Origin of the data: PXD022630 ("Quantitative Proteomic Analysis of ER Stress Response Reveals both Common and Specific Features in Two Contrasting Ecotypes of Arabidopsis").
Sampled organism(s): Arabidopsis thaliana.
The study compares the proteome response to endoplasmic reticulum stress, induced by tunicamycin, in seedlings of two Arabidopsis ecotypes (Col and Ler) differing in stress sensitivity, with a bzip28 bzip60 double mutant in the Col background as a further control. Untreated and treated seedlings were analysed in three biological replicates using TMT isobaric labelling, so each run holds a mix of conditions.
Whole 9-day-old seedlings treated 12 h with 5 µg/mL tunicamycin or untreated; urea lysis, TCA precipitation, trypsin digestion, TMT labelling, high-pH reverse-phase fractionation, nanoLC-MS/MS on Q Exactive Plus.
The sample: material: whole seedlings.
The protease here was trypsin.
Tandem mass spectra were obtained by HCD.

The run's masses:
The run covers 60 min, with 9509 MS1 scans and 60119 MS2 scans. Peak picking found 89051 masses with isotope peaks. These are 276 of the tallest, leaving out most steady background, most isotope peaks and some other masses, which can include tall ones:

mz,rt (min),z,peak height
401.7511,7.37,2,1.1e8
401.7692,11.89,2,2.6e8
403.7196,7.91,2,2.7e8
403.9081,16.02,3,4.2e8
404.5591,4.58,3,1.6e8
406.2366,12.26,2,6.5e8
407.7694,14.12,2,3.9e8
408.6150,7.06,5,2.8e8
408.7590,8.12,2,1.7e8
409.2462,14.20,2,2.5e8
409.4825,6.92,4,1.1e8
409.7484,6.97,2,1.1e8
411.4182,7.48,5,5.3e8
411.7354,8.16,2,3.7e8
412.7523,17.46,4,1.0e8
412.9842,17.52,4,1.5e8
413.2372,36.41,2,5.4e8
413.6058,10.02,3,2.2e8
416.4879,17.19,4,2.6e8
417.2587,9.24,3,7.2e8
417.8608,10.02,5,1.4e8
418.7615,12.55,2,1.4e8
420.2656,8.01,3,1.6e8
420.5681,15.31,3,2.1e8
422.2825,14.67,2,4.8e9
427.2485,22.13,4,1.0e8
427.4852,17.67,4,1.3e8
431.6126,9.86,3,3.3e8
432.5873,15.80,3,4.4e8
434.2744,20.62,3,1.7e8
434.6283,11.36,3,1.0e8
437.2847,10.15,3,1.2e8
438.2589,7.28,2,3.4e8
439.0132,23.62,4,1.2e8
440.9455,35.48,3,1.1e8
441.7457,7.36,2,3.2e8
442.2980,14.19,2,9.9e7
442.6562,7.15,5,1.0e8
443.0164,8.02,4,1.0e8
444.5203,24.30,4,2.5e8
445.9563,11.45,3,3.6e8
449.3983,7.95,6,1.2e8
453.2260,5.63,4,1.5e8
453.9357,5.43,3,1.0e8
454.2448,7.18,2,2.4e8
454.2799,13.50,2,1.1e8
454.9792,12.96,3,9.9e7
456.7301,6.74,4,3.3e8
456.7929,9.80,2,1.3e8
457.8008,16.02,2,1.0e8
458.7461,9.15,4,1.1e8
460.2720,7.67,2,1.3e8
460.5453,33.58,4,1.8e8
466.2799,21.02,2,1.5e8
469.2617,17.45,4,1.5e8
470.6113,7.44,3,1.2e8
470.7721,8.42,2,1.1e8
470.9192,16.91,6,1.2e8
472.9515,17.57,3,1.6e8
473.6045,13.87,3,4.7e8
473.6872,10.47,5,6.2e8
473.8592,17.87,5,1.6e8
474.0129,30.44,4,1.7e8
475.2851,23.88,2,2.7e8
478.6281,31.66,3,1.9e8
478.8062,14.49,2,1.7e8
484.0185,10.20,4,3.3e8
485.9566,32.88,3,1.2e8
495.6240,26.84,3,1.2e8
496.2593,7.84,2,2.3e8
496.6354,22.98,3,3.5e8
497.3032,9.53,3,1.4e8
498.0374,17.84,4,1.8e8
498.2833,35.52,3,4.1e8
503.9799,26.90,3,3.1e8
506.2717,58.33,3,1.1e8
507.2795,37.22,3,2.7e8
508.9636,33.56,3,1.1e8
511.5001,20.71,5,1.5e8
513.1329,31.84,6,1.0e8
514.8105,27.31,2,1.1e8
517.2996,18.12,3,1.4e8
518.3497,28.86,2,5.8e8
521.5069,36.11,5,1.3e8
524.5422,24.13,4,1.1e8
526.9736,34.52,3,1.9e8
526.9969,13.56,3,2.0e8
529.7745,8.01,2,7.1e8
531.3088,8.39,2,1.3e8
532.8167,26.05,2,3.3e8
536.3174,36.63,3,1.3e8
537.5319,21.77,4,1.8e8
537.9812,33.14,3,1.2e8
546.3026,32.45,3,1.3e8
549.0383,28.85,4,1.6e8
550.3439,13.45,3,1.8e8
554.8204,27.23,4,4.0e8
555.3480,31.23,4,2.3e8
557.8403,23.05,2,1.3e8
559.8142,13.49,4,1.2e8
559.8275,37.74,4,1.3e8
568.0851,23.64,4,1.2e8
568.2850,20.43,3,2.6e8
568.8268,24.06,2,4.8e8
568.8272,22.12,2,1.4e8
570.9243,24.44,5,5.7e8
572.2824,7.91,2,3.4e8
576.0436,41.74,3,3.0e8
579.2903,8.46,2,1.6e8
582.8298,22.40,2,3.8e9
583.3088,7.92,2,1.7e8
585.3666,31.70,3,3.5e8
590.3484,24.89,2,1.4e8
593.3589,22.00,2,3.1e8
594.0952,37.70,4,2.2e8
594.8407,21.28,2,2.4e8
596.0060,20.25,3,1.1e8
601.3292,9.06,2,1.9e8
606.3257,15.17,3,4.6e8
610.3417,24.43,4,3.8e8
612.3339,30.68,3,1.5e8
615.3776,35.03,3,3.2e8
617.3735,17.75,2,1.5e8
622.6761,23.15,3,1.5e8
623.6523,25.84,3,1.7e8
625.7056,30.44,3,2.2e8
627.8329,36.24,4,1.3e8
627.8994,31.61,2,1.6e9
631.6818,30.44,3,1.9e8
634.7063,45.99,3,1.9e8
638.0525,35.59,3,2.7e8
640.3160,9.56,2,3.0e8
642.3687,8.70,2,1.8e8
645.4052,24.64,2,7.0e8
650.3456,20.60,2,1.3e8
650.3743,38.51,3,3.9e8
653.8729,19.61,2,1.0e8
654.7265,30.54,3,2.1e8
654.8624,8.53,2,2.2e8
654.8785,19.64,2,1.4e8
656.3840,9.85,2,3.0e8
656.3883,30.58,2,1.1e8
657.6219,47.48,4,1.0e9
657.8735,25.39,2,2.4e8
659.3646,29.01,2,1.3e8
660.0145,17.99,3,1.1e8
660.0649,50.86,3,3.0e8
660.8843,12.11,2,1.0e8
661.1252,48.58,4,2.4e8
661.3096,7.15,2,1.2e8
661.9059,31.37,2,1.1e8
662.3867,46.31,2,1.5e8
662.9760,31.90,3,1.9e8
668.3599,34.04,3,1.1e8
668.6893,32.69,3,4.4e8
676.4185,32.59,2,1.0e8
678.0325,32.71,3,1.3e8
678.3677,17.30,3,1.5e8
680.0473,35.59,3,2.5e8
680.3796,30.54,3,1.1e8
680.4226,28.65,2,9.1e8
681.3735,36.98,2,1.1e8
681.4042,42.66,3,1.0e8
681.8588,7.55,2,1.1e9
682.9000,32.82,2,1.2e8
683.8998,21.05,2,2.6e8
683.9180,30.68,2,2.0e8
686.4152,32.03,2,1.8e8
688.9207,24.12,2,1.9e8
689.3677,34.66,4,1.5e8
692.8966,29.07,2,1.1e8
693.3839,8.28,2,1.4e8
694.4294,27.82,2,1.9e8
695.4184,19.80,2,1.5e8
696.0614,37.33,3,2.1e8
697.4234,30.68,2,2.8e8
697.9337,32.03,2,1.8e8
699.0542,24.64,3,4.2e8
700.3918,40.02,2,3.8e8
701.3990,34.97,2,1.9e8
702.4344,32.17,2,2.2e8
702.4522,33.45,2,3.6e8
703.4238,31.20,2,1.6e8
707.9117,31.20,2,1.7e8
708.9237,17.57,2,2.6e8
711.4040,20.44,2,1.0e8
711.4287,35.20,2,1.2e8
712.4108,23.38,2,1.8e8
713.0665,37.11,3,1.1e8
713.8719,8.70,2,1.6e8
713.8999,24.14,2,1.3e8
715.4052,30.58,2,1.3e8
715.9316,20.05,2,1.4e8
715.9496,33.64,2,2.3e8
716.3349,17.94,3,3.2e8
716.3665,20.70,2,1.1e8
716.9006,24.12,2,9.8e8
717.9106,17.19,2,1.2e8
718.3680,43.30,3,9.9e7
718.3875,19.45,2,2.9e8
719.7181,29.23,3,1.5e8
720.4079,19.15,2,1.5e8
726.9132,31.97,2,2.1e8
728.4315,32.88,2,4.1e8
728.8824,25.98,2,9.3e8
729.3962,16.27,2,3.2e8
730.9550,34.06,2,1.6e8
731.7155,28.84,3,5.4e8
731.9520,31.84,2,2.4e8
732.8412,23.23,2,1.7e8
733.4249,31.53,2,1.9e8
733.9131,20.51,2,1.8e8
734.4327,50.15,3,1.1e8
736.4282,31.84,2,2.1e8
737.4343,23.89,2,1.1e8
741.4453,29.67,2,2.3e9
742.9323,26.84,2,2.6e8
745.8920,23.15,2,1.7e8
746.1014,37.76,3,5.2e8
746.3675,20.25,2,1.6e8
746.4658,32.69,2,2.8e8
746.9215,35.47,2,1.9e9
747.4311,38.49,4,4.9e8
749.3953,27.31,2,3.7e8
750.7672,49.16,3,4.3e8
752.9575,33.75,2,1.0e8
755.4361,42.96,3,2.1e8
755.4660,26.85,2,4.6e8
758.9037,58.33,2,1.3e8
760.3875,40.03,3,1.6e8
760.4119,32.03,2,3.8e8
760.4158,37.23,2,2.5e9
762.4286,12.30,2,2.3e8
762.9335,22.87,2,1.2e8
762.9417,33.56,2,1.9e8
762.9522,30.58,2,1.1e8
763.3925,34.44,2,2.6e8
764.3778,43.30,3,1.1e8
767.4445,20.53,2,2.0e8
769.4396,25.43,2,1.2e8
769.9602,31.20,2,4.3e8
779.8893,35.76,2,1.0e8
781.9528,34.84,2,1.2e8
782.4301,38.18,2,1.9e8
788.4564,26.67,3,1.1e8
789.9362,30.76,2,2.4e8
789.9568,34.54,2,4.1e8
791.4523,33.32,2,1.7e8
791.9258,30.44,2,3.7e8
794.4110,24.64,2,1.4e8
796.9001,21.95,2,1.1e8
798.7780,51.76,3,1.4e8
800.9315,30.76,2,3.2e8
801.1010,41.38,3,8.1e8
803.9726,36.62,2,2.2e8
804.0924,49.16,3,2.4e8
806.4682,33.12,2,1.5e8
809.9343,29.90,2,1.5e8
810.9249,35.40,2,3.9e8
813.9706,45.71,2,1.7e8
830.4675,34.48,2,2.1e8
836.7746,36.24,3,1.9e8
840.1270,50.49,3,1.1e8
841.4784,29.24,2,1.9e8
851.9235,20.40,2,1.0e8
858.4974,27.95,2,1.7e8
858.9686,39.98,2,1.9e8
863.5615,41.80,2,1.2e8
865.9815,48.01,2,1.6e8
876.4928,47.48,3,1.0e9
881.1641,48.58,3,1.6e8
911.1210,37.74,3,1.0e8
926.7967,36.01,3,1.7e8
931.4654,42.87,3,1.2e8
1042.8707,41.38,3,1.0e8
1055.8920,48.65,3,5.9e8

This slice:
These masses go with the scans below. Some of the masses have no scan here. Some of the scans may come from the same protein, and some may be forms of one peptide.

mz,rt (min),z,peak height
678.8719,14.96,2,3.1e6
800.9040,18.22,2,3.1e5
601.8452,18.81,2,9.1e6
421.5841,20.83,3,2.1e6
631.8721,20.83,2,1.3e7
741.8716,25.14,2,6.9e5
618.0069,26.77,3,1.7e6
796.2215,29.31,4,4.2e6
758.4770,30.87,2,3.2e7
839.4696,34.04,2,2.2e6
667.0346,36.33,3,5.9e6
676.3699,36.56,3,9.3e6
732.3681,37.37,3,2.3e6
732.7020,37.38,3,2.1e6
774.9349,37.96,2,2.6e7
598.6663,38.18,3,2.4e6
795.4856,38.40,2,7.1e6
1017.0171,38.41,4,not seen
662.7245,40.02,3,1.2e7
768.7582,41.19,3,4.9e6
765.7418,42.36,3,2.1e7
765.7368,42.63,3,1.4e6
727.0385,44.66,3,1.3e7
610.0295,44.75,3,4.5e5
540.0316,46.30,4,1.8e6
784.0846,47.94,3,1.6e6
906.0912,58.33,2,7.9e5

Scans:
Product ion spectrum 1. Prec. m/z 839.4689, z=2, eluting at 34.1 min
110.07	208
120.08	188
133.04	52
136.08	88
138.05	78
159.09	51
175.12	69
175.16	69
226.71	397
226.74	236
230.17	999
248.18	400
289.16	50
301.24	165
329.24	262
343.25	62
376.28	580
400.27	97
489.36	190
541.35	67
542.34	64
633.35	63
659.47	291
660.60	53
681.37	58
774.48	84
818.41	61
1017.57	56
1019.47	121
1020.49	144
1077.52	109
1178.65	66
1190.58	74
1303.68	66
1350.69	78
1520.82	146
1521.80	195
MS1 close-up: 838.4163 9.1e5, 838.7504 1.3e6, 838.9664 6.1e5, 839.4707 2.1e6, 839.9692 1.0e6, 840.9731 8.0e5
Leading candidate: [+229.1629]-VATC[+57.0215]GWDGLIK[+229.1629] (confidence 99%)
Marked peaks:
* 230.17 = tag ion
* 376.28 = y1
* 659.47 = y4
* 329.24 = b1
* 489.36 = y2
* 301.24 = a1
* 1020.49 = b7 isotope
* 1019.47 = b7
* 400.27 = b2
* 774.48 = y5
* 1017.57 = y7
* 133.04 = imm C(cam)
* 159.09 = imm W

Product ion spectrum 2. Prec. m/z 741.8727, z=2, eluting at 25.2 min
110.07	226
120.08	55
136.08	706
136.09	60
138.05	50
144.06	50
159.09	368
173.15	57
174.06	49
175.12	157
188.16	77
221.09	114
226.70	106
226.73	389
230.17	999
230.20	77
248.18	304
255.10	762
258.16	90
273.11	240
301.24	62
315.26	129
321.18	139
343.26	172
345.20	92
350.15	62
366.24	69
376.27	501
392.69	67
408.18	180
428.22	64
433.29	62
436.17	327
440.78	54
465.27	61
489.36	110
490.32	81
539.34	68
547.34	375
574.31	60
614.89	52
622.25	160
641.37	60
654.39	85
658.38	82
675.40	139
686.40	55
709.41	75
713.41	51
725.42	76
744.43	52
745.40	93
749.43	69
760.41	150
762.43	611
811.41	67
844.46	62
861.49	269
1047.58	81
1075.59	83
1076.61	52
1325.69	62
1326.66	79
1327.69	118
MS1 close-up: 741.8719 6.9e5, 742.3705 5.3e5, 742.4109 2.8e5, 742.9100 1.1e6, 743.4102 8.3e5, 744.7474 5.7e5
Leading candidate: [+42.0106]-TEYWVSQGNK[+229.1629] (confidence 99%)
Marked peaks:
* 230.17 = tag ion
* 255.10 = b2-H2O
* 136.08 = imm Y
* 762.43 = y5
* 376.27 = y1
* 547.34 = y3
* 159.09 = imm W
* 436.17 = b3
* 861.49 = y6
* 273.11 = b2
* 408.18 = a3
* 622.25 = b4
* 675.40 = y4
* 745.40 = y5-NH3
* 490.32 = y2
* 1047.58 = y7
* 844.46 = y6-NH3
* 350.15 = YW internal
* 144.06 = b1

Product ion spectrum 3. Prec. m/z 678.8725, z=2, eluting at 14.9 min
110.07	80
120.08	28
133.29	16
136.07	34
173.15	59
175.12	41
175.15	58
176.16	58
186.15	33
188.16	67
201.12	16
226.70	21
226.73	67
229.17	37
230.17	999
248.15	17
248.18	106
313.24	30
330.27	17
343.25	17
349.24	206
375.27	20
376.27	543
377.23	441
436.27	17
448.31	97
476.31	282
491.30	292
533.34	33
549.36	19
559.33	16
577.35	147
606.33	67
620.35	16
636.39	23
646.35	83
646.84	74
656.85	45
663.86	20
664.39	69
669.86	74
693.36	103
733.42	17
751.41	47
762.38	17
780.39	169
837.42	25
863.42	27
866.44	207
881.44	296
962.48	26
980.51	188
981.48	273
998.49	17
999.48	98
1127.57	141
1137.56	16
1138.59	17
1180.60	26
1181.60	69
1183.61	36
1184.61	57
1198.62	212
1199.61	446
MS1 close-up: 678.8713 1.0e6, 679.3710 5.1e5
Leading candidate: [+229.1629]-FVTSSDDK[+229.1629] (confidence 99%)
Marked peaks:
* 230.17 = tag ion
* 376.27 = y1
* 377.23 = b1
* 881.44 = y6
* 491.30 = y2
* 476.31 = b2
* 981.48 = b7
* 866.44 = b6
* 349.24 = a1
* 980.51 = y7
* 780.39 = y5
* 577.35 = b3
* 693.36 = y4
* 448.31 = a2
* 669.86 = precursor-H2O^2
* 664.39 = b4
* 606.33 = y3
* 751.41 = b5
* 120.08 = imm F
* 863.42 = y6-H2O
* 962.48 = y7-H2O
* 636.39 = a4
* 549.36 = a3
* 762.38 = y5-H2O
* 733.42 = b5-H2O
* 201.12 = VT internal
* 559.33 = b3-H2O

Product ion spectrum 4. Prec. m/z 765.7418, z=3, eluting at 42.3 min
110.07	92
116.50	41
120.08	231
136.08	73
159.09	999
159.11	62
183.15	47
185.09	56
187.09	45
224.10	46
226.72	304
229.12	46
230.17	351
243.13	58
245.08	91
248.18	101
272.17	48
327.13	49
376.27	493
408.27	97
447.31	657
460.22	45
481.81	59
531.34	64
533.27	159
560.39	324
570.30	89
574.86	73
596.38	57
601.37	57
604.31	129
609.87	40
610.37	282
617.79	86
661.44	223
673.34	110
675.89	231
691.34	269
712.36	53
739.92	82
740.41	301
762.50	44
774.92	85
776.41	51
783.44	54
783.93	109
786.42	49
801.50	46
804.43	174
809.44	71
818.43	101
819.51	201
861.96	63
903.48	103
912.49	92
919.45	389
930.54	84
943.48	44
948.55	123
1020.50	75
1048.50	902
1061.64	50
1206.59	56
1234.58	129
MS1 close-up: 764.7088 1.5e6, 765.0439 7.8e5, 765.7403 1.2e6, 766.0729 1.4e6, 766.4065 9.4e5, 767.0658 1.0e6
Leading candidate: [+229.1629]-STDASLDEWLEGTTLAK[+229.1629] (confidence 99%)
Marked peaks:
* 159.09 = imm W
* 1048.50 = b8
* 447.31 = y2
* 376.27 = y1
* 919.45 = b7
* 230.17 = tag ion
* 560.39 = y3
* 691.34 = b5
* 661.44 = y4
* 819.51 = y6
* 804.43 = b6
* 533.27 = b3
* 604.31 = b4
* 1234.58 = b9
* 948.55 = y7
* 673.34 = b5-H2O
* 245.08 = DE internal
* 930.54 = y7-H2O
* 1020.50 = a8
* 243.13 = LE internal
* 1206.59 = a9
* 1061.64 = y8
* 786.42 = b6-H2O
* 801.50 = y6-H2O
* 229.12 = LD internal
* 762.50 = y5

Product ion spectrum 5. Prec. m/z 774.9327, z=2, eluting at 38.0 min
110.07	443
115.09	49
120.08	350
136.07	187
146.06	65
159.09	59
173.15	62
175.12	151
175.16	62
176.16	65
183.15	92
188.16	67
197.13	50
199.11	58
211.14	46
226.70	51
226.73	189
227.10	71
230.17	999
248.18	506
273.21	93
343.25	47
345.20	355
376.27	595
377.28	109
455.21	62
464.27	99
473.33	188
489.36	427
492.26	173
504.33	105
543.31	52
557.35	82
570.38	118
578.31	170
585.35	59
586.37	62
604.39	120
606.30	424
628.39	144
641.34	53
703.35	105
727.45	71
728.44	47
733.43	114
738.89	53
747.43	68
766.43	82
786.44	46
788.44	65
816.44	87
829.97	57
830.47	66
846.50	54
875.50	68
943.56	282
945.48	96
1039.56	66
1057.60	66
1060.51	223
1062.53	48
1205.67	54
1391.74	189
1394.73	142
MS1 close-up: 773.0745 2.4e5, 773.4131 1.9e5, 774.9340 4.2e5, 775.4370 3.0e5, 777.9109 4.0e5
Leading candidate: [+229.1629]-DFNPLEDLK[+229.1629] (confidence 99%)
Marked peaks:
* 230.17 = tag ion
* 376.27 = y1
* 489.36 = y2
* 606.30 = b3
* 345.20 = b1
* 120.08 = imm F
* 943.56 = y6
* 1060.51 = b7
* 492.26 = b2
* 578.31 = a3
* 604.39 = y3
* 733.43 = y4
* 377.28 = y1 isotope
* 703.35 = b4
* 464.27 = a2
* 945.48 = b6
* 183.15 = PL-CO internal
* 816.44 = b5
* 766.43 = precursor-NH3^2
* 1057.60 = y7
* 788.44 = a5
* 586.37 = y3-H2O
* 455.21 = PLED internal
* 846.50 = y5
* 211.14 = PL internal

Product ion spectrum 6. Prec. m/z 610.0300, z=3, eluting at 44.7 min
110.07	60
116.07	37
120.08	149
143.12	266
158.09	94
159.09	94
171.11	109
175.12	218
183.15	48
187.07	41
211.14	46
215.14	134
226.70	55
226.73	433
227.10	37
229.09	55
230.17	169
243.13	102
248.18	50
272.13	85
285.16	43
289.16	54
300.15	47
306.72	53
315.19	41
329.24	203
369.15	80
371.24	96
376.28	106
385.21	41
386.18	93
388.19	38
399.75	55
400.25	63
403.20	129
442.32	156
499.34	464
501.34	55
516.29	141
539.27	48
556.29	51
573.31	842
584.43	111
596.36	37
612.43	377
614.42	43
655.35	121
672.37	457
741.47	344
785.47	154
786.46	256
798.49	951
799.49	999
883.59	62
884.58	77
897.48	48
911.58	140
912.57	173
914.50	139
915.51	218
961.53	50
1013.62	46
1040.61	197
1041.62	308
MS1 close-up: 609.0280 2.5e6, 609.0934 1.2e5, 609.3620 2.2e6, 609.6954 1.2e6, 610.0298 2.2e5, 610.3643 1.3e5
Leading candidate: [+229.1629]-VLGIEGIELVGINNR via the M+3 peak (confidence 99%)
Marked peaks:
* 799.49 = b6 isotope
* 798.49 = b6
* 573.31 = y5
* 499.34 = b3
* 672.37 = y6
* 612.43 = b4
* 741.47 = b5
* 1041.62 = b8 isotope
* 143.12 = LG-CO internal
* 786.46 = y7 isotope
* 175.12 = y1
* 915.51 = y8 isotope
* 329.24 = b1
* 1040.61 = b8
* 912.57 = b7 isotope
* 230.17 = tag ion
* 442.32 = b2
* 785.47 = y7
* 516.29 = y4
* 911.58 = b7
* 914.50 = y8
* 215.14 = IE-CO internal
* 403.20 = y3
* 655.35 = y6-NH3
* 584.43 = a4
* 171.11 = LG internal
* 243.13 = IE internal
* 158.09 = y1-NH3
* 386.18 = y3-NH3
* 272.13 = y2-NH3
* 883.59 = a7
* 229.09 = NN internal
* 289.16 = y2
* 556.29 = y5-NH3
* 897.48 = y8-NH3
* 300.15 = GIE internal
* 285.16 = GIN internal
* 187.07 = EG internal

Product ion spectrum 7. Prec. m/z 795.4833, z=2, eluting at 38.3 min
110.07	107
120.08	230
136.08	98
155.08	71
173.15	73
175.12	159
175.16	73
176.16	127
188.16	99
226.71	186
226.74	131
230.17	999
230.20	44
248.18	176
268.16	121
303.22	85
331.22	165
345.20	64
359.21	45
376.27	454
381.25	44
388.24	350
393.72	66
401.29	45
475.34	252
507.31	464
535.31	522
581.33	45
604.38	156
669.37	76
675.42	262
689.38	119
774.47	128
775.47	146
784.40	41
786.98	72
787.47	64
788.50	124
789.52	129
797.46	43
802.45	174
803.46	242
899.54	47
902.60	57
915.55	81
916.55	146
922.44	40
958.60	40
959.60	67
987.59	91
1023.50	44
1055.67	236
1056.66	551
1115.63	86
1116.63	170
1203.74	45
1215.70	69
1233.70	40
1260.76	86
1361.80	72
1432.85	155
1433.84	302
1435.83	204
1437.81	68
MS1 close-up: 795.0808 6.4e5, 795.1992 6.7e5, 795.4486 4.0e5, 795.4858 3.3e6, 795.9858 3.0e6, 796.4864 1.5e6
Leading candidate: [+229.1629]-TGFPGLIAEVK[+229.1629] (confidence 99%)
Marked peaks:
* 230.17 = tag ion
* 535.31 = b3
* 507.31 = a3
* 376.27 = y1
* 388.24 = b2
* 675.42 = y4
* 475.34 = y2
* 1055.67 = y8
* 120.08 = imm F
* 802.45 = b6
* 331.22 = b1
* 604.38 = y3
* 774.47 = a6
* 788.50 = y5
* 268.16 = PGL internal
* 689.38 = b5
* 1115.63 = b9
* 303.22 = a1
* 915.55 = b7
* 786.98 = precursor-NH3^2
* 787.47 = precursor-NH3^2 isotope
* 581.33 = PGLIAE internal
* 381.25 = PGLI internal
* 958.60 = y7

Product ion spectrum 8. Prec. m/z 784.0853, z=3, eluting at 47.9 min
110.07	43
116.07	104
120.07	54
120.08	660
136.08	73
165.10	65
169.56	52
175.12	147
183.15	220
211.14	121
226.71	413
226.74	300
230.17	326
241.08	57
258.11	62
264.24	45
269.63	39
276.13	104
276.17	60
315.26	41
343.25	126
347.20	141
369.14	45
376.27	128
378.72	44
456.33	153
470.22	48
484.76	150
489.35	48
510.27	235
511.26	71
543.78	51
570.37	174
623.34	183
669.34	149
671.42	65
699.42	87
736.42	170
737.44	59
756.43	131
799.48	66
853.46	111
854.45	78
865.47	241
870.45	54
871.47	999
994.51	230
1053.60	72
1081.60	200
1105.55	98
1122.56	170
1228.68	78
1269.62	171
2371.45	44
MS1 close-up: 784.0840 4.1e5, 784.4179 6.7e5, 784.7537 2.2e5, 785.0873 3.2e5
Leading candidate: [+229.1629]-LLNEGDPLFQEEILYATR (confidence 99%)
Marked peaks:
* 871.47 = b6
* 120.08 = imm F
* 230.17 = tag ion
* 865.47 = y7
* 510.27 = y4
* 994.51 = y8
* 183.15 = PL-CO internal
* 1081.60 = b8
* 623.34 = y5
* 570.37 = b3
* 1269.62 = y10
* 736.42 = y6
* 1122.56 = y9
* 456.33 = b2
* 175.12 = y1
* 347.20 = y3
* 756.43 = b5
* 343.25 = b1
* 211.14 = PL internal
* 853.46 = b6-H2O
* 276.13 = FQ internal
* 1105.55 = y9-NH3
* 699.42 = b4
* 1228.68 = b9
* 854.45 = b6-NH3
* 136.08 = imm Y
* 1053.60 = a8
* 165.10 = y3-H2O^2
* 671.42 = a4
* 258.11 = QE internal
* 276.17 = y2
* 737.44 = y6 isotope
* 315.26 = a1

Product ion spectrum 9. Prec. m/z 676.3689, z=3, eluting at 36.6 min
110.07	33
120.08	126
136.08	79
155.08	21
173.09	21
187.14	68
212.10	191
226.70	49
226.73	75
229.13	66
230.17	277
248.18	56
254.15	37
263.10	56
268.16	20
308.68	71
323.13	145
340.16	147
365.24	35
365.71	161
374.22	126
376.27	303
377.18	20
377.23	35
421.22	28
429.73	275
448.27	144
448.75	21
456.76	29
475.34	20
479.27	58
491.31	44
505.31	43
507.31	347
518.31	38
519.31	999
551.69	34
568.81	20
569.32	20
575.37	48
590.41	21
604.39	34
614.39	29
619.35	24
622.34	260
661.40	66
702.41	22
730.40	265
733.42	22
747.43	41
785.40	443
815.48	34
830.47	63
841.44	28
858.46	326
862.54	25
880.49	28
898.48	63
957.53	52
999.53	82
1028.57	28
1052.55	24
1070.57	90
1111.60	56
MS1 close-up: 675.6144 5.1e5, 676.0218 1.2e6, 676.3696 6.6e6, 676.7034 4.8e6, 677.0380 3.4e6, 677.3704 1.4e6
Leading candidate: [+229.1629]-FAAPNQVATIYDMK[+229.1629] (confidence 99%)
Marked peaks:
* 519.31 = b3
* 785.40 = y4
* 507.31 = y2
* 858.46 = b6
* 376.27 = y1
* 230.17 = tag ion
* 730.40 = b5
* 622.34 = y3
* 212.10 = PN internal
* 340.16 = PNQ internal
* 448.27 = b2
* 120.08 = imm F
* 1070.57 = y7
* 999.53 = y6
* 136.08 = imm Y
* 898.48 = y5
* 830.47 = a6
* 1111.60 = b9-H2O
* 957.53 = b7
* 491.31 = a3
* 377.23 = b1
* 841.44 = b6-NH3
* 1028.57 = b8
* 1052.55 = y7-H2O
* 702.41 = a5
* 173.09 = AT internal
* 155.08 = AT-H2O internal

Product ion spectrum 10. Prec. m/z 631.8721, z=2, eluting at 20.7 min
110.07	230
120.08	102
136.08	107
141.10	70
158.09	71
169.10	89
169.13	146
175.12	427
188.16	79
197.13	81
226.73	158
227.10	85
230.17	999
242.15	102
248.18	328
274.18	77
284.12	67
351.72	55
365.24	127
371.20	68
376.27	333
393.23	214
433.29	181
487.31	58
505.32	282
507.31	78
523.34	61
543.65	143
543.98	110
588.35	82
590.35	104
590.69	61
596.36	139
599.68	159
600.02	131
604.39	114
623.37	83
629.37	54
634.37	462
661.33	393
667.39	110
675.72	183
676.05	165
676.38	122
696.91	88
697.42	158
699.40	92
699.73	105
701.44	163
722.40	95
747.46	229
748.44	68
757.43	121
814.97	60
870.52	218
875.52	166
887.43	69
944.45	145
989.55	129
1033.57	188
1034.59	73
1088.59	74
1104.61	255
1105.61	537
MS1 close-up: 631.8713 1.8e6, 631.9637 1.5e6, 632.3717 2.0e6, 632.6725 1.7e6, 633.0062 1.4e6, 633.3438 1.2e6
Leading candidate: [+229.1629]-YLQLQNVR (confidence 99%)
Marked peaks:
* 230.17 = tag ion
* 634.37 = b3
* 175.12 = y1
* 747.46 = b4
* 870.52 = y7
* 393.23 = b1
* 875.52 = b5
* 989.55 = b6
* 365.24 = a1
* 757.43 = y6
* 136.08 = imm Y
* 274.18 = y2
* 158.09 = y1-NH3
* 371.20 = y3-NH3
* 629.37 = y5
Apparently also in the isolation window: [+229.1629]-TDTNPEGLTAAYGK[+229.1629] (3+, m/z 632.67): y1 376.27, y2 433.29, y3 596.36, b4 661.33, y4 667.39, b6 887.43, b7 944.45

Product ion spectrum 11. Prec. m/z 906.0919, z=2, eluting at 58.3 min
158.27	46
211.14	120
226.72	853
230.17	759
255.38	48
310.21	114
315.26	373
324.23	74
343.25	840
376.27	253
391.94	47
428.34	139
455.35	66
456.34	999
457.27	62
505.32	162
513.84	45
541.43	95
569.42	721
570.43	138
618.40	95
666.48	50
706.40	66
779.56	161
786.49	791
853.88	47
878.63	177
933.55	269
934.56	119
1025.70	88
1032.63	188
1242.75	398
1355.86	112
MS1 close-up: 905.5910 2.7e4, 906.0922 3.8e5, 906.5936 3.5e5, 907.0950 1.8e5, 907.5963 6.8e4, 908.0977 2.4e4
Leading candidate: [+229.1629]-IILPIVFPALEK[+229.1629] (confidence 99%)
Marked peaks:
* 456.34 = b2
* 343.25 = b1
* 786.49 = y5
* 230.17 = tag ion
* 569.42 = b3
* 1242.75 = y9
* 315.26 = a1
* 933.55 = y6
* 376.27 = y1
* 1032.63 = y7
* 878.63 = b6
* 505.32 = y2
* 779.56 = b5
* 428.34 = a2
* 570.43 = b3 isotope
* 211.14 = LP internal
* 934.56 = y6 isotope
* 310.21 = PIV internal
* 1355.86 = y10
* 541.43 = a3
* 618.40 = y3
* 1025.70 = b7
* 324.23 = ILP internal
* 666.48 = b4

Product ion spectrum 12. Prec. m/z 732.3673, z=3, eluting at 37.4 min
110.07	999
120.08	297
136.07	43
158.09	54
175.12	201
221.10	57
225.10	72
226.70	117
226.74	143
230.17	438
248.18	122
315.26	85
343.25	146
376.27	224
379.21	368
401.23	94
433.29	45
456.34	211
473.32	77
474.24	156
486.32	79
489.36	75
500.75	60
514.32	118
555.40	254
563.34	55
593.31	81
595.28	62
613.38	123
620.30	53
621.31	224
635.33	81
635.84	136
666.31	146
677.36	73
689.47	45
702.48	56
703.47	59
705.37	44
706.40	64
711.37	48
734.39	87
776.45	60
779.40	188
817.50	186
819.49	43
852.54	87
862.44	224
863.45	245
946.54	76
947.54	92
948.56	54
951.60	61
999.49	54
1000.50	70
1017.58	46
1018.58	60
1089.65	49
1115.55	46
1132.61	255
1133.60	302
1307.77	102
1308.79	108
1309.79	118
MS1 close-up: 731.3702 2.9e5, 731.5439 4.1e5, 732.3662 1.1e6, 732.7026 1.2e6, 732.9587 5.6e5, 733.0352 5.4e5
Leading candidate: [+229.1629]-ILVFDEADHM[+15.9949]LATDGFR (confidence 99%)
Marked peaks:
* 110.07 = imm H
* 230.17 = tag ion
* 379.21 = y3
* 1133.60 = b8 isotope
* 120.08 = imm F
* 1132.61 = b8
* 555.40 = b3
* 863.45 = y8-CH4SO isotope
* 862.44 = y8-CH4SO
* 456.34 = b2
* 175.12 = y1
* 779.40 = y7
* 817.50 = b5
* 343.25 = b1
* 666.31 = y6
* 947.54 = b6 isotope
* 315.26 = a1
* 635.33 = b9^2
* 946.54 = b6
* 595.28 = y5
* 702.48 = b4
* 999.49 = y9-CH4SO
* 158.09 = y1-NH3
* 1017.58 = b7

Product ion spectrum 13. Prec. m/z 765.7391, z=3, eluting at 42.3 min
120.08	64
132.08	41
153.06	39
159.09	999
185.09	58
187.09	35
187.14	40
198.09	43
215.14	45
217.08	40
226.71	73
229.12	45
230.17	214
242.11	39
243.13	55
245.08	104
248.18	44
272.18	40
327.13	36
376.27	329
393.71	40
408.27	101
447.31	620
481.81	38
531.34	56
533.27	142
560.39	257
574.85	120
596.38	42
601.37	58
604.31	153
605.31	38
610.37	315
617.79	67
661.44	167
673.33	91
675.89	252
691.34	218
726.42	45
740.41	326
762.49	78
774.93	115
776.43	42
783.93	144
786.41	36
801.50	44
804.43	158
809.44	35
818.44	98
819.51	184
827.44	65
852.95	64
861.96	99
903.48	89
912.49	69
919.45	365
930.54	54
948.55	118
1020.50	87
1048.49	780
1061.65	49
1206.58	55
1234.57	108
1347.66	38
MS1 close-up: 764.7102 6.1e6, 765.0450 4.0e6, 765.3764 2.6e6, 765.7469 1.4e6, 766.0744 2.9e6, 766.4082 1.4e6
The same precursor as scan 4 and at about the same time. The peaks in common include that scan's b9, y1, y2, y3, y4, y5, y6 and y7.
Leading candidate: [+229.1629]-STDASLDEWLEGTTLAK[+229.1629] (confidence 99%)
Marked peaks:
* 159.09 = imm W
* 1048.49 = b8
* 447.31 = y2
* 919.45 = b7
* 376.27 = y1
* 560.39 = y3
* 691.34 = b5
* 230.17 = tag ion
* 819.51 = y6
* 661.44 = y4
* 804.43 = b6
* 604.31 = b4
* 533.27 = b3
* 948.55 = y7
* 1234.57 = b9
* 245.08 = DE internal
* 673.33 = b5-H2O
* 1020.50 = a8
* 762.49 = y5
* 1206.58 = a9
* 243.13 = LE internal
* 930.54 = y7-H2O
* 215.14 = TL internal
* 229.12 = LD internal
* 801.50 = y6-H2O
* 776.43 = a6
* 217.08 = TD internal
* 187.14 = TL-CO internal
* 1347.66 = b10
* 605.31 = b4 isotope
* 786.41 = b6-H2O

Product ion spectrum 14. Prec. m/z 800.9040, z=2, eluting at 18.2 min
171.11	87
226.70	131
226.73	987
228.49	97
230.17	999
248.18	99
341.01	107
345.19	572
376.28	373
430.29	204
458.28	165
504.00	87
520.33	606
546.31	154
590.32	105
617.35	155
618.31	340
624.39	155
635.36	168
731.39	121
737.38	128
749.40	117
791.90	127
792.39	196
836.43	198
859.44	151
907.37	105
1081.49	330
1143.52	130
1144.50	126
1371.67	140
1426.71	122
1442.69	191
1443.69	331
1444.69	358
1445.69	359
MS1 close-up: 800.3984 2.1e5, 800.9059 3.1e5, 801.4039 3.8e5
Leading candidate: [+229.1629]-DIC[+57.0215]FSNDGSK[+229.1629] (confidence 99%)
Marked peaks:
* 230.17 = tag ion
* 520.33 = y3
* 345.19 = b1
* 376.28 = y1
* 618.31 = b3
* 1081.49 = b7
* 430.29 = a2
* 836.43 = y6
* 792.39 = precursor-NH3^2
* 635.36 = y4
* 458.28 = b2
* 617.35 = y4-H2O
* 1143.52 = y8
* 791.90 = precursor-H2O^2
* 731.39 = y5-H2O
* 749.40 = y5
* 590.32 = a3

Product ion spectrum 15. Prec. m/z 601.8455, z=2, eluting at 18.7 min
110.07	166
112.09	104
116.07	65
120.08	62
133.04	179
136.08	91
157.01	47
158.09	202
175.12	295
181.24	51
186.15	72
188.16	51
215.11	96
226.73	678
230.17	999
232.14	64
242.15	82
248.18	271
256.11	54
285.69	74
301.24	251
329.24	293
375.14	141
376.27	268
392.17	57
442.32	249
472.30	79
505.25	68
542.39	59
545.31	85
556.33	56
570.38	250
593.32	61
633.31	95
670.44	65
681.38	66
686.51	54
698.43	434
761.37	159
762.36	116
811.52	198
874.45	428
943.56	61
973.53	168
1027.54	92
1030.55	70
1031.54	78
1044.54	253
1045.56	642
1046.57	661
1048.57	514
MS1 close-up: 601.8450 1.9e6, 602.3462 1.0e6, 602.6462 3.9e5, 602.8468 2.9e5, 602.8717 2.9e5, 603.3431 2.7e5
Leading candidate: [+229.1629]-VLQQLC[+57.0215]GR (confidence 99%)
Marked peaks:
* 230.17 = tag ion
* 698.43 = b4
* 874.45 = y7
* 175.12 = y1
* 329.24 = b1
* 301.24 = a1
* 570.38 = b3
* 442.32 = b2
* 158.09 = y1-NH3
* 811.52 = b5
* 133.04 = imm C(cam)
* 761.37 = y6
* 375.14 = y3-NH3
* 762.36 = y6 isotope
* 112.09 = imm R-NH3
* 215.11 = y2-NH3
* 633.31 = y5
* 505.25 = y4
* 670.44 = a4
* 232.14 = y2
* 593.32 = precursor-NH3^2
* 542.39 = a3
* 392.17 = y3

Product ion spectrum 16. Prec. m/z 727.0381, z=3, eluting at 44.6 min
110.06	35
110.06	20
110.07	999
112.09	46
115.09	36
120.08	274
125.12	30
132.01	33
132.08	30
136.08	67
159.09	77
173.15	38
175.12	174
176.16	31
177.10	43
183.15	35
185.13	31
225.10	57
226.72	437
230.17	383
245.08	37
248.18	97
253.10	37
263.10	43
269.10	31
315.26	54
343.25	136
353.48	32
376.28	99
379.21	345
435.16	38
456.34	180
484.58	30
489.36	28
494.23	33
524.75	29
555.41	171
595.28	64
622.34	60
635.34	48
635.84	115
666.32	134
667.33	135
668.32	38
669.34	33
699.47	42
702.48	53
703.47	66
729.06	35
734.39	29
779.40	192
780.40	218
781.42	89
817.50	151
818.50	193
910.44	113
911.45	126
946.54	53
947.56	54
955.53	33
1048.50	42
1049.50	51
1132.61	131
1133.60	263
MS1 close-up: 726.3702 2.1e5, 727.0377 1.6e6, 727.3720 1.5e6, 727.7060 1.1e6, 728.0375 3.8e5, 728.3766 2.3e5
Compared with scan 12, this peptide measures about 15.99 Da lighter. The peaks in common include that scan's b6, b8, b9^2, y1, y3, y5, y6 and y7.
Leading candidate: [+229.1629]-ILVFDEADHMLATDGFR (confidence 99%)
Marked peaks:
* 110.07 = imm H
* 230.17 = tag ion
* 379.21 = y3
* 120.08 = imm F
* 779.40 = y7
* 456.34 = b2
* 175.12 = y1
* 555.41 = b3
* 817.50 = b5
* 343.25 = b1
* 666.32 = y6
* 1132.61 = b8
* 911.45 = y8 isotope
* 910.44 = y8
* 595.28 = y5
* 225.10 = DH-CO internal
* 315.26 = a1
* 702.48 = b4
* 946.54 = b6
* 635.34 = b9^2
* 112.09 = imm R-NH3
* 263.10 = FD internal
* 253.10 = DH internal
* 245.08 = DE internal
* 494.23 = y4
* 185.13 = LA internal
* 269.10 = HM internal

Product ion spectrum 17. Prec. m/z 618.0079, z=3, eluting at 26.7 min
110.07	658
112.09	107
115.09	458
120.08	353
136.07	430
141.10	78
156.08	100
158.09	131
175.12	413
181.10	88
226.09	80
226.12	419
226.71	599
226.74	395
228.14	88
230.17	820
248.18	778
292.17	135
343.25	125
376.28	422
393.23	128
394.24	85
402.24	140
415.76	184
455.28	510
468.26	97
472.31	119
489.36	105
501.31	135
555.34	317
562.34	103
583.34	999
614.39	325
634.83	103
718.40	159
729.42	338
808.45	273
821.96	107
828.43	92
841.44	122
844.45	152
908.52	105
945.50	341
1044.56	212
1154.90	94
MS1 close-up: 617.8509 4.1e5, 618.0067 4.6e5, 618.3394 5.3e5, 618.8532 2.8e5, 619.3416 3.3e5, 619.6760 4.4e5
Leading candidate: [+229.1629]-PQQPQVTDDLVNLR (confidence 99%)
Marked peaks:
* 583.34 = b3
* 230.17 = tag ion
* 455.28 = b2
* 175.12 = y1
* 945.50 = y8
* 729.42 = y6
* 614.39 = y5
* 555.34 = a3
* 808.45 = b5
* 1044.56 = y9
* 844.45 = y7
* 402.24 = y3
* 158.09 = y1-NH3
* 112.09 = imm R-NH3

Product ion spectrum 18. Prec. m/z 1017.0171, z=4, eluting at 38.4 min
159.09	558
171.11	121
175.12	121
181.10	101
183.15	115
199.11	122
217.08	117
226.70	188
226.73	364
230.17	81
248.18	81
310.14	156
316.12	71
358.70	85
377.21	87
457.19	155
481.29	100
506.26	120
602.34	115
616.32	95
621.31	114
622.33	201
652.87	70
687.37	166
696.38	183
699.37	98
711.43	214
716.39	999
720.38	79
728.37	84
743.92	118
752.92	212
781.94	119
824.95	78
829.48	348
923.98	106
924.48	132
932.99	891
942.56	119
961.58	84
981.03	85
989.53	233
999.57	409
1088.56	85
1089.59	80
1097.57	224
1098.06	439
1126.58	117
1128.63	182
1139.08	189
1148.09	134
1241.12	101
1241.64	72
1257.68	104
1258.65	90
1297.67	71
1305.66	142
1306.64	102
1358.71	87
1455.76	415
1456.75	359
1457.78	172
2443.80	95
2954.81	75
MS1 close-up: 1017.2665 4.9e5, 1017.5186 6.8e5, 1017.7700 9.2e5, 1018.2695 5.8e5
Leading candidate: [+229.1629]-RIPDLHQNTSIGSTDITDTWEPTEEGLLPLETTR (confidence 99%)
Marked peaks:
* 716.39 = y6
* 932.99 = b15^2
* 159.09 = imm W
* 1098.06 = b18^2 isotope
* 1455.76 = y13
* 999.57 = y9
* 1456.75 = y13 isotope
* 829.48 = y7
* 989.53 = b16^2
* 1097.57 = b18^2
* 711.43 = b4
* 752.92 = b11^2
* 622.33 = b15^3
* 1139.08 = b19-H2O^2
* 696.38 = b10^2
* 1128.63 = y10
* 687.37 = b10-H2O^2
* 457.19 = EPTE internal
* 1305.66 = b21^2
* 1148.09 = b19^2
* 924.48 = b15-NH3^2
* 199.11 = PT internal
* 175.12 = y1
* 171.11 = IG internal
* 506.26 = y4
* 942.56 = y8
* 743.92 = b11-H2O^2
* 217.08 = TD internal
* 602.34 = b8^2
* 923.98 = b15-H2O^2
* 1257.68 = y11
* 181.10 = PT-H2O internal
* 1241.12 = b20^2
* 481.29 = b6^2
* 699.37 = y6-NH3
* 377.21 = y3
* 1358.71 = y12
* 1088.56 = b18-H2O^2
* 358.70 = y6^2
* 981.03 = b16-NH3^2
* 961.58 = b6
* 230.17 = tag ion
* 824.95 = b13^2
* 1241.64 = b20^2 isotope
* 1297.67 = b33^3
* 652.87 = b9^2

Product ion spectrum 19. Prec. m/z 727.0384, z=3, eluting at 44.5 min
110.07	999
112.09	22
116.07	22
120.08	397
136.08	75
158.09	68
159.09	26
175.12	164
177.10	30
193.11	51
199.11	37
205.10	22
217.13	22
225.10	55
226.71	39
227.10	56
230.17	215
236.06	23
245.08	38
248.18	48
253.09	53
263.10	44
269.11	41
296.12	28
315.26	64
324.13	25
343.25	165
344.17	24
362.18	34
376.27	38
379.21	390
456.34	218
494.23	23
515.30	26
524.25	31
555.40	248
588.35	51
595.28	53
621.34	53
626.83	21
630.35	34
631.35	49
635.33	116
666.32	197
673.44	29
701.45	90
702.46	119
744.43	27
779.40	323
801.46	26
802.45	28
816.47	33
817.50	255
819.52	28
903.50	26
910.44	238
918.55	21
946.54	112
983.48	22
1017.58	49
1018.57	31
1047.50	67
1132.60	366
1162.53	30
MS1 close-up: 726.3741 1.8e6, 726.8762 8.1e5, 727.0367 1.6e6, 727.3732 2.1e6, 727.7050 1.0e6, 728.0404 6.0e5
Same precursor as scan 16 and at about the same time. Recurring here: that scan's b9^2, y1, y3, y4, y5, y6, y7 and y8.
Leading candidate: [+229.1629]-ILVFDEADHMLATDGFR (confidence 99%)
Marked peaks:
* 110.07 = imm H
* 120.08 = imm F
* 379.21 = y3
* 1132.60 = b8
* 779.40 = y7
* 817.50 = b5
* 555.40 = b3
* 910.44 = y8
* 456.34 = b2
* 230.17 = tag ion
* 666.32 = y6
* 343.25 = b1
* 175.12 = y1
* 702.46 = b4
* 635.33 = b9^2
* 946.54 = b6
* 158.09 = y1-NH3
* 1047.50 = y9
* 315.26 = a1
* 225.10 = DH-CO internal
* 253.09 = DH internal
* 595.28 = y5
* 1017.58 = b7
* 263.10 = FD internal
* 269.11 = HM internal
* 245.08 = DE internal
* 362.18 = y3-NH3
* 524.25 = y9^2
* 1018.57 = b7 isotope
* 177.10 = GF-CO internal
* 1162.53 = y10
* 324.13 = ADH internal
* 494.23 = y4
* 205.10 = GF internal
* 112.09 = imm R-NH3
* 918.55 = a6

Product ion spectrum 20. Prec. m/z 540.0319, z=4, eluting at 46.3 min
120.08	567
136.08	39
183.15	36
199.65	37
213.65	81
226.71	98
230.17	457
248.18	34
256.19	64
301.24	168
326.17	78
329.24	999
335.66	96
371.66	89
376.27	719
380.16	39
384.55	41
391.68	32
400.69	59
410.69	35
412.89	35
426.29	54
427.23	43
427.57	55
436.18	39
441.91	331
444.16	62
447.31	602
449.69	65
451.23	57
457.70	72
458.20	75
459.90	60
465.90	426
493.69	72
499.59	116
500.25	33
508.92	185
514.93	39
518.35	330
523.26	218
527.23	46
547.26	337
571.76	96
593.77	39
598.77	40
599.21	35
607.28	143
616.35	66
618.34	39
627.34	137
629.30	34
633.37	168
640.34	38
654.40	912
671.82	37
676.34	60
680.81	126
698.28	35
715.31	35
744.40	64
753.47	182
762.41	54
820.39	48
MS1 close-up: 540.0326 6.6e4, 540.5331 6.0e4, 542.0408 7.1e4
Leading candidate: not identified

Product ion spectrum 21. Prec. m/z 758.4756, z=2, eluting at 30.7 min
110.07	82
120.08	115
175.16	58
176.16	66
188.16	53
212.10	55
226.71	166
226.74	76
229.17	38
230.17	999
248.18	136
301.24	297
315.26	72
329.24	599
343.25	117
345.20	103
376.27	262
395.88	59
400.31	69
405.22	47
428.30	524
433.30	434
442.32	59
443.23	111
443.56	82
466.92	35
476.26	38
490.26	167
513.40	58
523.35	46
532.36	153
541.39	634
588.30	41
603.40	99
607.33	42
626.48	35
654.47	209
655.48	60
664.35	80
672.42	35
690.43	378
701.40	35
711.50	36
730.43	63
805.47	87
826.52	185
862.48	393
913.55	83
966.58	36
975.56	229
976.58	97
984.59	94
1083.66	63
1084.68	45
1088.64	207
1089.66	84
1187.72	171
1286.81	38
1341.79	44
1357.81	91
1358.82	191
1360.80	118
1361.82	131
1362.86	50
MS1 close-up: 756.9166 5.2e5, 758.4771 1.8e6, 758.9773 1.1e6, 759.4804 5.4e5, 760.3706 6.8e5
Leading candidate: [+229.1629]-VVLIGDSAVGK[+229.1629] (confidence 99%)
Marked peaks:
* 230.17 = tag ion
* 541.39 = b3
* 329.24 = b1
* 428.30 = b2
* 433.30 = y2
* 862.48 = y7
* 690.43 = y5
* 301.24 = a1
* 376.27 = y1
* 975.56 = y8
* 654.47 = b4
* 1088.64 = y9
* 826.52 = b6
* 1187.72 = y10
* 532.36 = y3
* 603.40 = y4
* 976.58 = y8 isotope
* 984.59 = b8
* 805.47 = y6
* 913.55 = b7
* 400.31 = a2
* 1083.66 = b9
* 655.48 = b4 isotope
* 513.40 = a3
* 1084.68 = b9 isotope
* 711.50 = b5
* 966.58 = b8-H2O
* 626.48 = a4
* 672.42 = y5-H2O

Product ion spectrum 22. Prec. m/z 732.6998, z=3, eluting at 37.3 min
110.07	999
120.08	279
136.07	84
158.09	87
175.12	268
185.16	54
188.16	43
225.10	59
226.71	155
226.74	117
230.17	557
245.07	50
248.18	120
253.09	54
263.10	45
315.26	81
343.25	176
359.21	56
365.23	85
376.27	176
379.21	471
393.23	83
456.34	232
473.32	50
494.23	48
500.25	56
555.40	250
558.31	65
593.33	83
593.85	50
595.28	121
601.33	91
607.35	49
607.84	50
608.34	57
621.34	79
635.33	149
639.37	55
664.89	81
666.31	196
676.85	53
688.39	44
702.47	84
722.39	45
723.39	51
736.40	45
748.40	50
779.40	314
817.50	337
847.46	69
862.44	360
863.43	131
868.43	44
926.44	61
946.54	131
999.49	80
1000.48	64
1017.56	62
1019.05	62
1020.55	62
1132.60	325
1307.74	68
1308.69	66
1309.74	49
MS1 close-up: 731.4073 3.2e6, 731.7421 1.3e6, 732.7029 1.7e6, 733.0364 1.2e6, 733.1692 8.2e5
Leading candidate: [+229.1629]-ILVFDEADHM[+15.9949]LATDGFR via the M+1 peak (confidence 99%)
Marked peaks:
* 110.07 = imm H
* 230.17 = tag ion
* 379.21 = y3
* 862.44 = y8-CH4SO
* 817.50 = b5
* 1132.60 = b8
* 779.40 = y7
* 120.08 = imm F
* 175.12 = y1
* 555.40 = b3
* 456.34 = b2
* 666.31 = y6
* 343.25 = b1
* 635.33 = b9^2
* 946.54 = b6
* 863.43 = y8-CH4SO isotope
* 595.28 = y5
* 158.09 = y1-NH3
* 702.47 = b4
* 315.26 = a1
* 999.49 = y9-CH4SO
* 1000.48 = y9-CH4SO isotope
* 1017.56 = b7
* 926.44 = y8
* 225.10 = DH-CO internal
* 253.09 = DH internal
* 245.07 = DE internal
* 494.23 = y4
* 263.10 = FD internal

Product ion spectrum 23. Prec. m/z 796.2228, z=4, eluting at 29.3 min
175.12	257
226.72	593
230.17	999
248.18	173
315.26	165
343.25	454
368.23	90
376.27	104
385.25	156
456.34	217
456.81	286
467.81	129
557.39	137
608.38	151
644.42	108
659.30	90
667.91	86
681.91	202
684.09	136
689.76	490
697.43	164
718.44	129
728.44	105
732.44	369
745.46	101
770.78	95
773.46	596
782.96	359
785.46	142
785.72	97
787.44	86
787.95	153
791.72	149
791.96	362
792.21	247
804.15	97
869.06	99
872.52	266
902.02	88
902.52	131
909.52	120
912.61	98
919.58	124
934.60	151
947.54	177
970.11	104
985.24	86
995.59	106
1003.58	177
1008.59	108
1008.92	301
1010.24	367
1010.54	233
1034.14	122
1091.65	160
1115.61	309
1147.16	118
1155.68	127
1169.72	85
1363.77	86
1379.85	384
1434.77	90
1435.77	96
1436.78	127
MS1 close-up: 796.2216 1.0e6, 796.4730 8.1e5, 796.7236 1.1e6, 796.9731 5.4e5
Leading candidate: [+229.1629]-LITSEVQDQTTK[+229.1629]PIAGEGLK[+229.1629]PIR (confidence 99%)
Marked peaks:
* 230.17 = tag ion
* 773.46 = b5
* 689.76 = y15^3
* 343.25 = b1
* 1379.85 = y11
* 791.96 = precursor-NH3^4
* 1115.61 = b8
* 456.81 = y6^2
* 872.52 = b6
* 175.12 = y1
* 792.21 = precursor-NH3^4 isotope
* 456.34 = b2
* 681.91 = y11-NH3^2
* 248.18 = y4^3
* 315.26 = a1
* 1091.65 = y16^2
* 385.25 = y3
* 791.72 = precursor-H2O^4
* 557.39 = b3
* 902.52 = b12^2 isotope
* 1155.68 = y17^2
* 919.58 = y13^2
* 1034.14 = y15^2
* 909.52 = y21^3
* 1147.16 = y17-NH3^2
* 644.42 = b4
* 970.11 = y14^2
* 745.46 = a5
* 869.06 = y12^2
* 912.61 = y6
* 770.78 = y17^3
* 368.23 = y3-NH3
* 902.02 = b12^2
* 1363.77 = y21^2
* 1169.72 = y9

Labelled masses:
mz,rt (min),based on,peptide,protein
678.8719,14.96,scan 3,[+229.1629]-FVTSSDDK[+229.1629],Pre-mRNA-processing factor 17 (Q9XIJ3)
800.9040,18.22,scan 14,[+229.1629]-DIC[+57.0215]FSNDGSK[+229.1629],Pre-mRNA-processing factor 17 (Q9XIJ3)
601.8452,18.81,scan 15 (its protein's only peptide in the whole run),[+229.1629]-VLQQLC[+57.0215]GR,MSSP1 (rests on one peptide)
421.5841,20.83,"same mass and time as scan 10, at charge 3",[+229.1629]-YLQLQNVR,PNSL1
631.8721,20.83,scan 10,[+229.1629]-YLQLQNVR,PNSL1
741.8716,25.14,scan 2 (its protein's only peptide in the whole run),[+42.0106]-TEYWVSQGNK[+229.1629],ZOP1 (rests on one peptide)
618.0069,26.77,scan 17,[+229.1629]-PQQPQVTDDLVNLR,At4g32285
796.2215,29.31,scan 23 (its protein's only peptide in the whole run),[+229.1629]-LITSEVQDQTTK[+229.1629]PIAGEGLK[+229.1629]PIR,At1g80180 (rests on one peptide)
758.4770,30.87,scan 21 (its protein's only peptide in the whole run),[+229.1629]-VVLIGDSAVGK[+229.1629],RABA4A (or a close relative) (rests on one peptide)
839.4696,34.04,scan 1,[+229.1629]-VATC[+57.0215]GWDGLIK[+229.1629],Pre-mRNA-processing factor 17 (Q9XIJ3)
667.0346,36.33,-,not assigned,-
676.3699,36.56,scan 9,[+229.1629]-FAAPNQVATIYDMK[+229.1629],PNSL1
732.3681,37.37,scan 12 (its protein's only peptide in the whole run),[+229.1629]-ILVFDEADHM[+15.9949]LATDGFR,RH38 (rests on one peptide)
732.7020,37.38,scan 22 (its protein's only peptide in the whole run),[+229.1629]-ILVFDEADHM[+15.9949]LATDGFR via the M+1 peak,RH38 (rests on one peptide)
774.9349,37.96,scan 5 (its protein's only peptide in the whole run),[+229.1629]-DFNPLEDLK[+229.1629],EMB3004 (rests on one peptide)
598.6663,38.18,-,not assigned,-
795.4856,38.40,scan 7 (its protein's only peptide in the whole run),[+229.1629]-TGFPGLIAEVK[+229.1629],IGPS (rests on one peptide)
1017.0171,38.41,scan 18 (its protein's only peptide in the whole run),[+229.1629]-RIPDLHQNTSIGSTDITDTWEPTEEGLLPLETTR,DNA/RNA-binding protein Alba-like domain-containing protein (A0A654EPD5) (rests on one peptide)
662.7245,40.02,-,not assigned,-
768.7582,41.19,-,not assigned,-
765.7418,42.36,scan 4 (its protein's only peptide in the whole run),[+229.1629]-STDASLDEWLEGTTLAK[+229.1629],Translocon-associated protein subunit alpha (A0A178VTE4) (rests on one peptide)
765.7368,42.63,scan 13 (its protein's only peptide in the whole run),[+229.1629]-STDASLDEWLEGTTLAK[+229.1629],Translocon-associated protein subunit alpha (A0A178VTE4) (rests on one peptide)
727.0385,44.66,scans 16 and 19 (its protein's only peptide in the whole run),[+229.1629]-ILVFDEADHMLATDGFR,RH38 (rests on one peptide)
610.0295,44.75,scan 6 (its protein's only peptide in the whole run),[+229.1629]-VLGIEGIELVGINNR via the M+3 peak,IGPS (rests on one peptide)
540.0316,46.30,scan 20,not assigned,-
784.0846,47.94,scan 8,[+229.1629]-LLNEGDPLFQEEILYATR,At4g32285
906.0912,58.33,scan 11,[+229.1629]-IILPIVFPALEK[+229.1629],B'DELTA

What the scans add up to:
- Scans 1, 3 and 14: 3 peptides of Pre-mRNA-processing factor 17 (Q9XIJ3). These scans cover residues 331-340, 427-434 and 560-570 of its 616 residues.
- Scans 6 and 7: 2 peptides of Indole-3-glycerol phosphate synthase, chloroplastic (IGPS, P49572). These scans cover residues 177-187 and 307-321 of its 402 residues.
- Scans 8 and 17: 2 peptides of Probable clathrin assembly protein At4g32285 (At4g32285, Q8S9J8). These scans cover residues 95-112 and 408-421 of its 635 residues.
- Scans 9 and 10: 2 peptides of Photosynthetic NDH subunit of lumenal location 1, chloroplastic (PNSL1, O80634). These scans cover residues 122-129 and 158-171 of its 238 residues.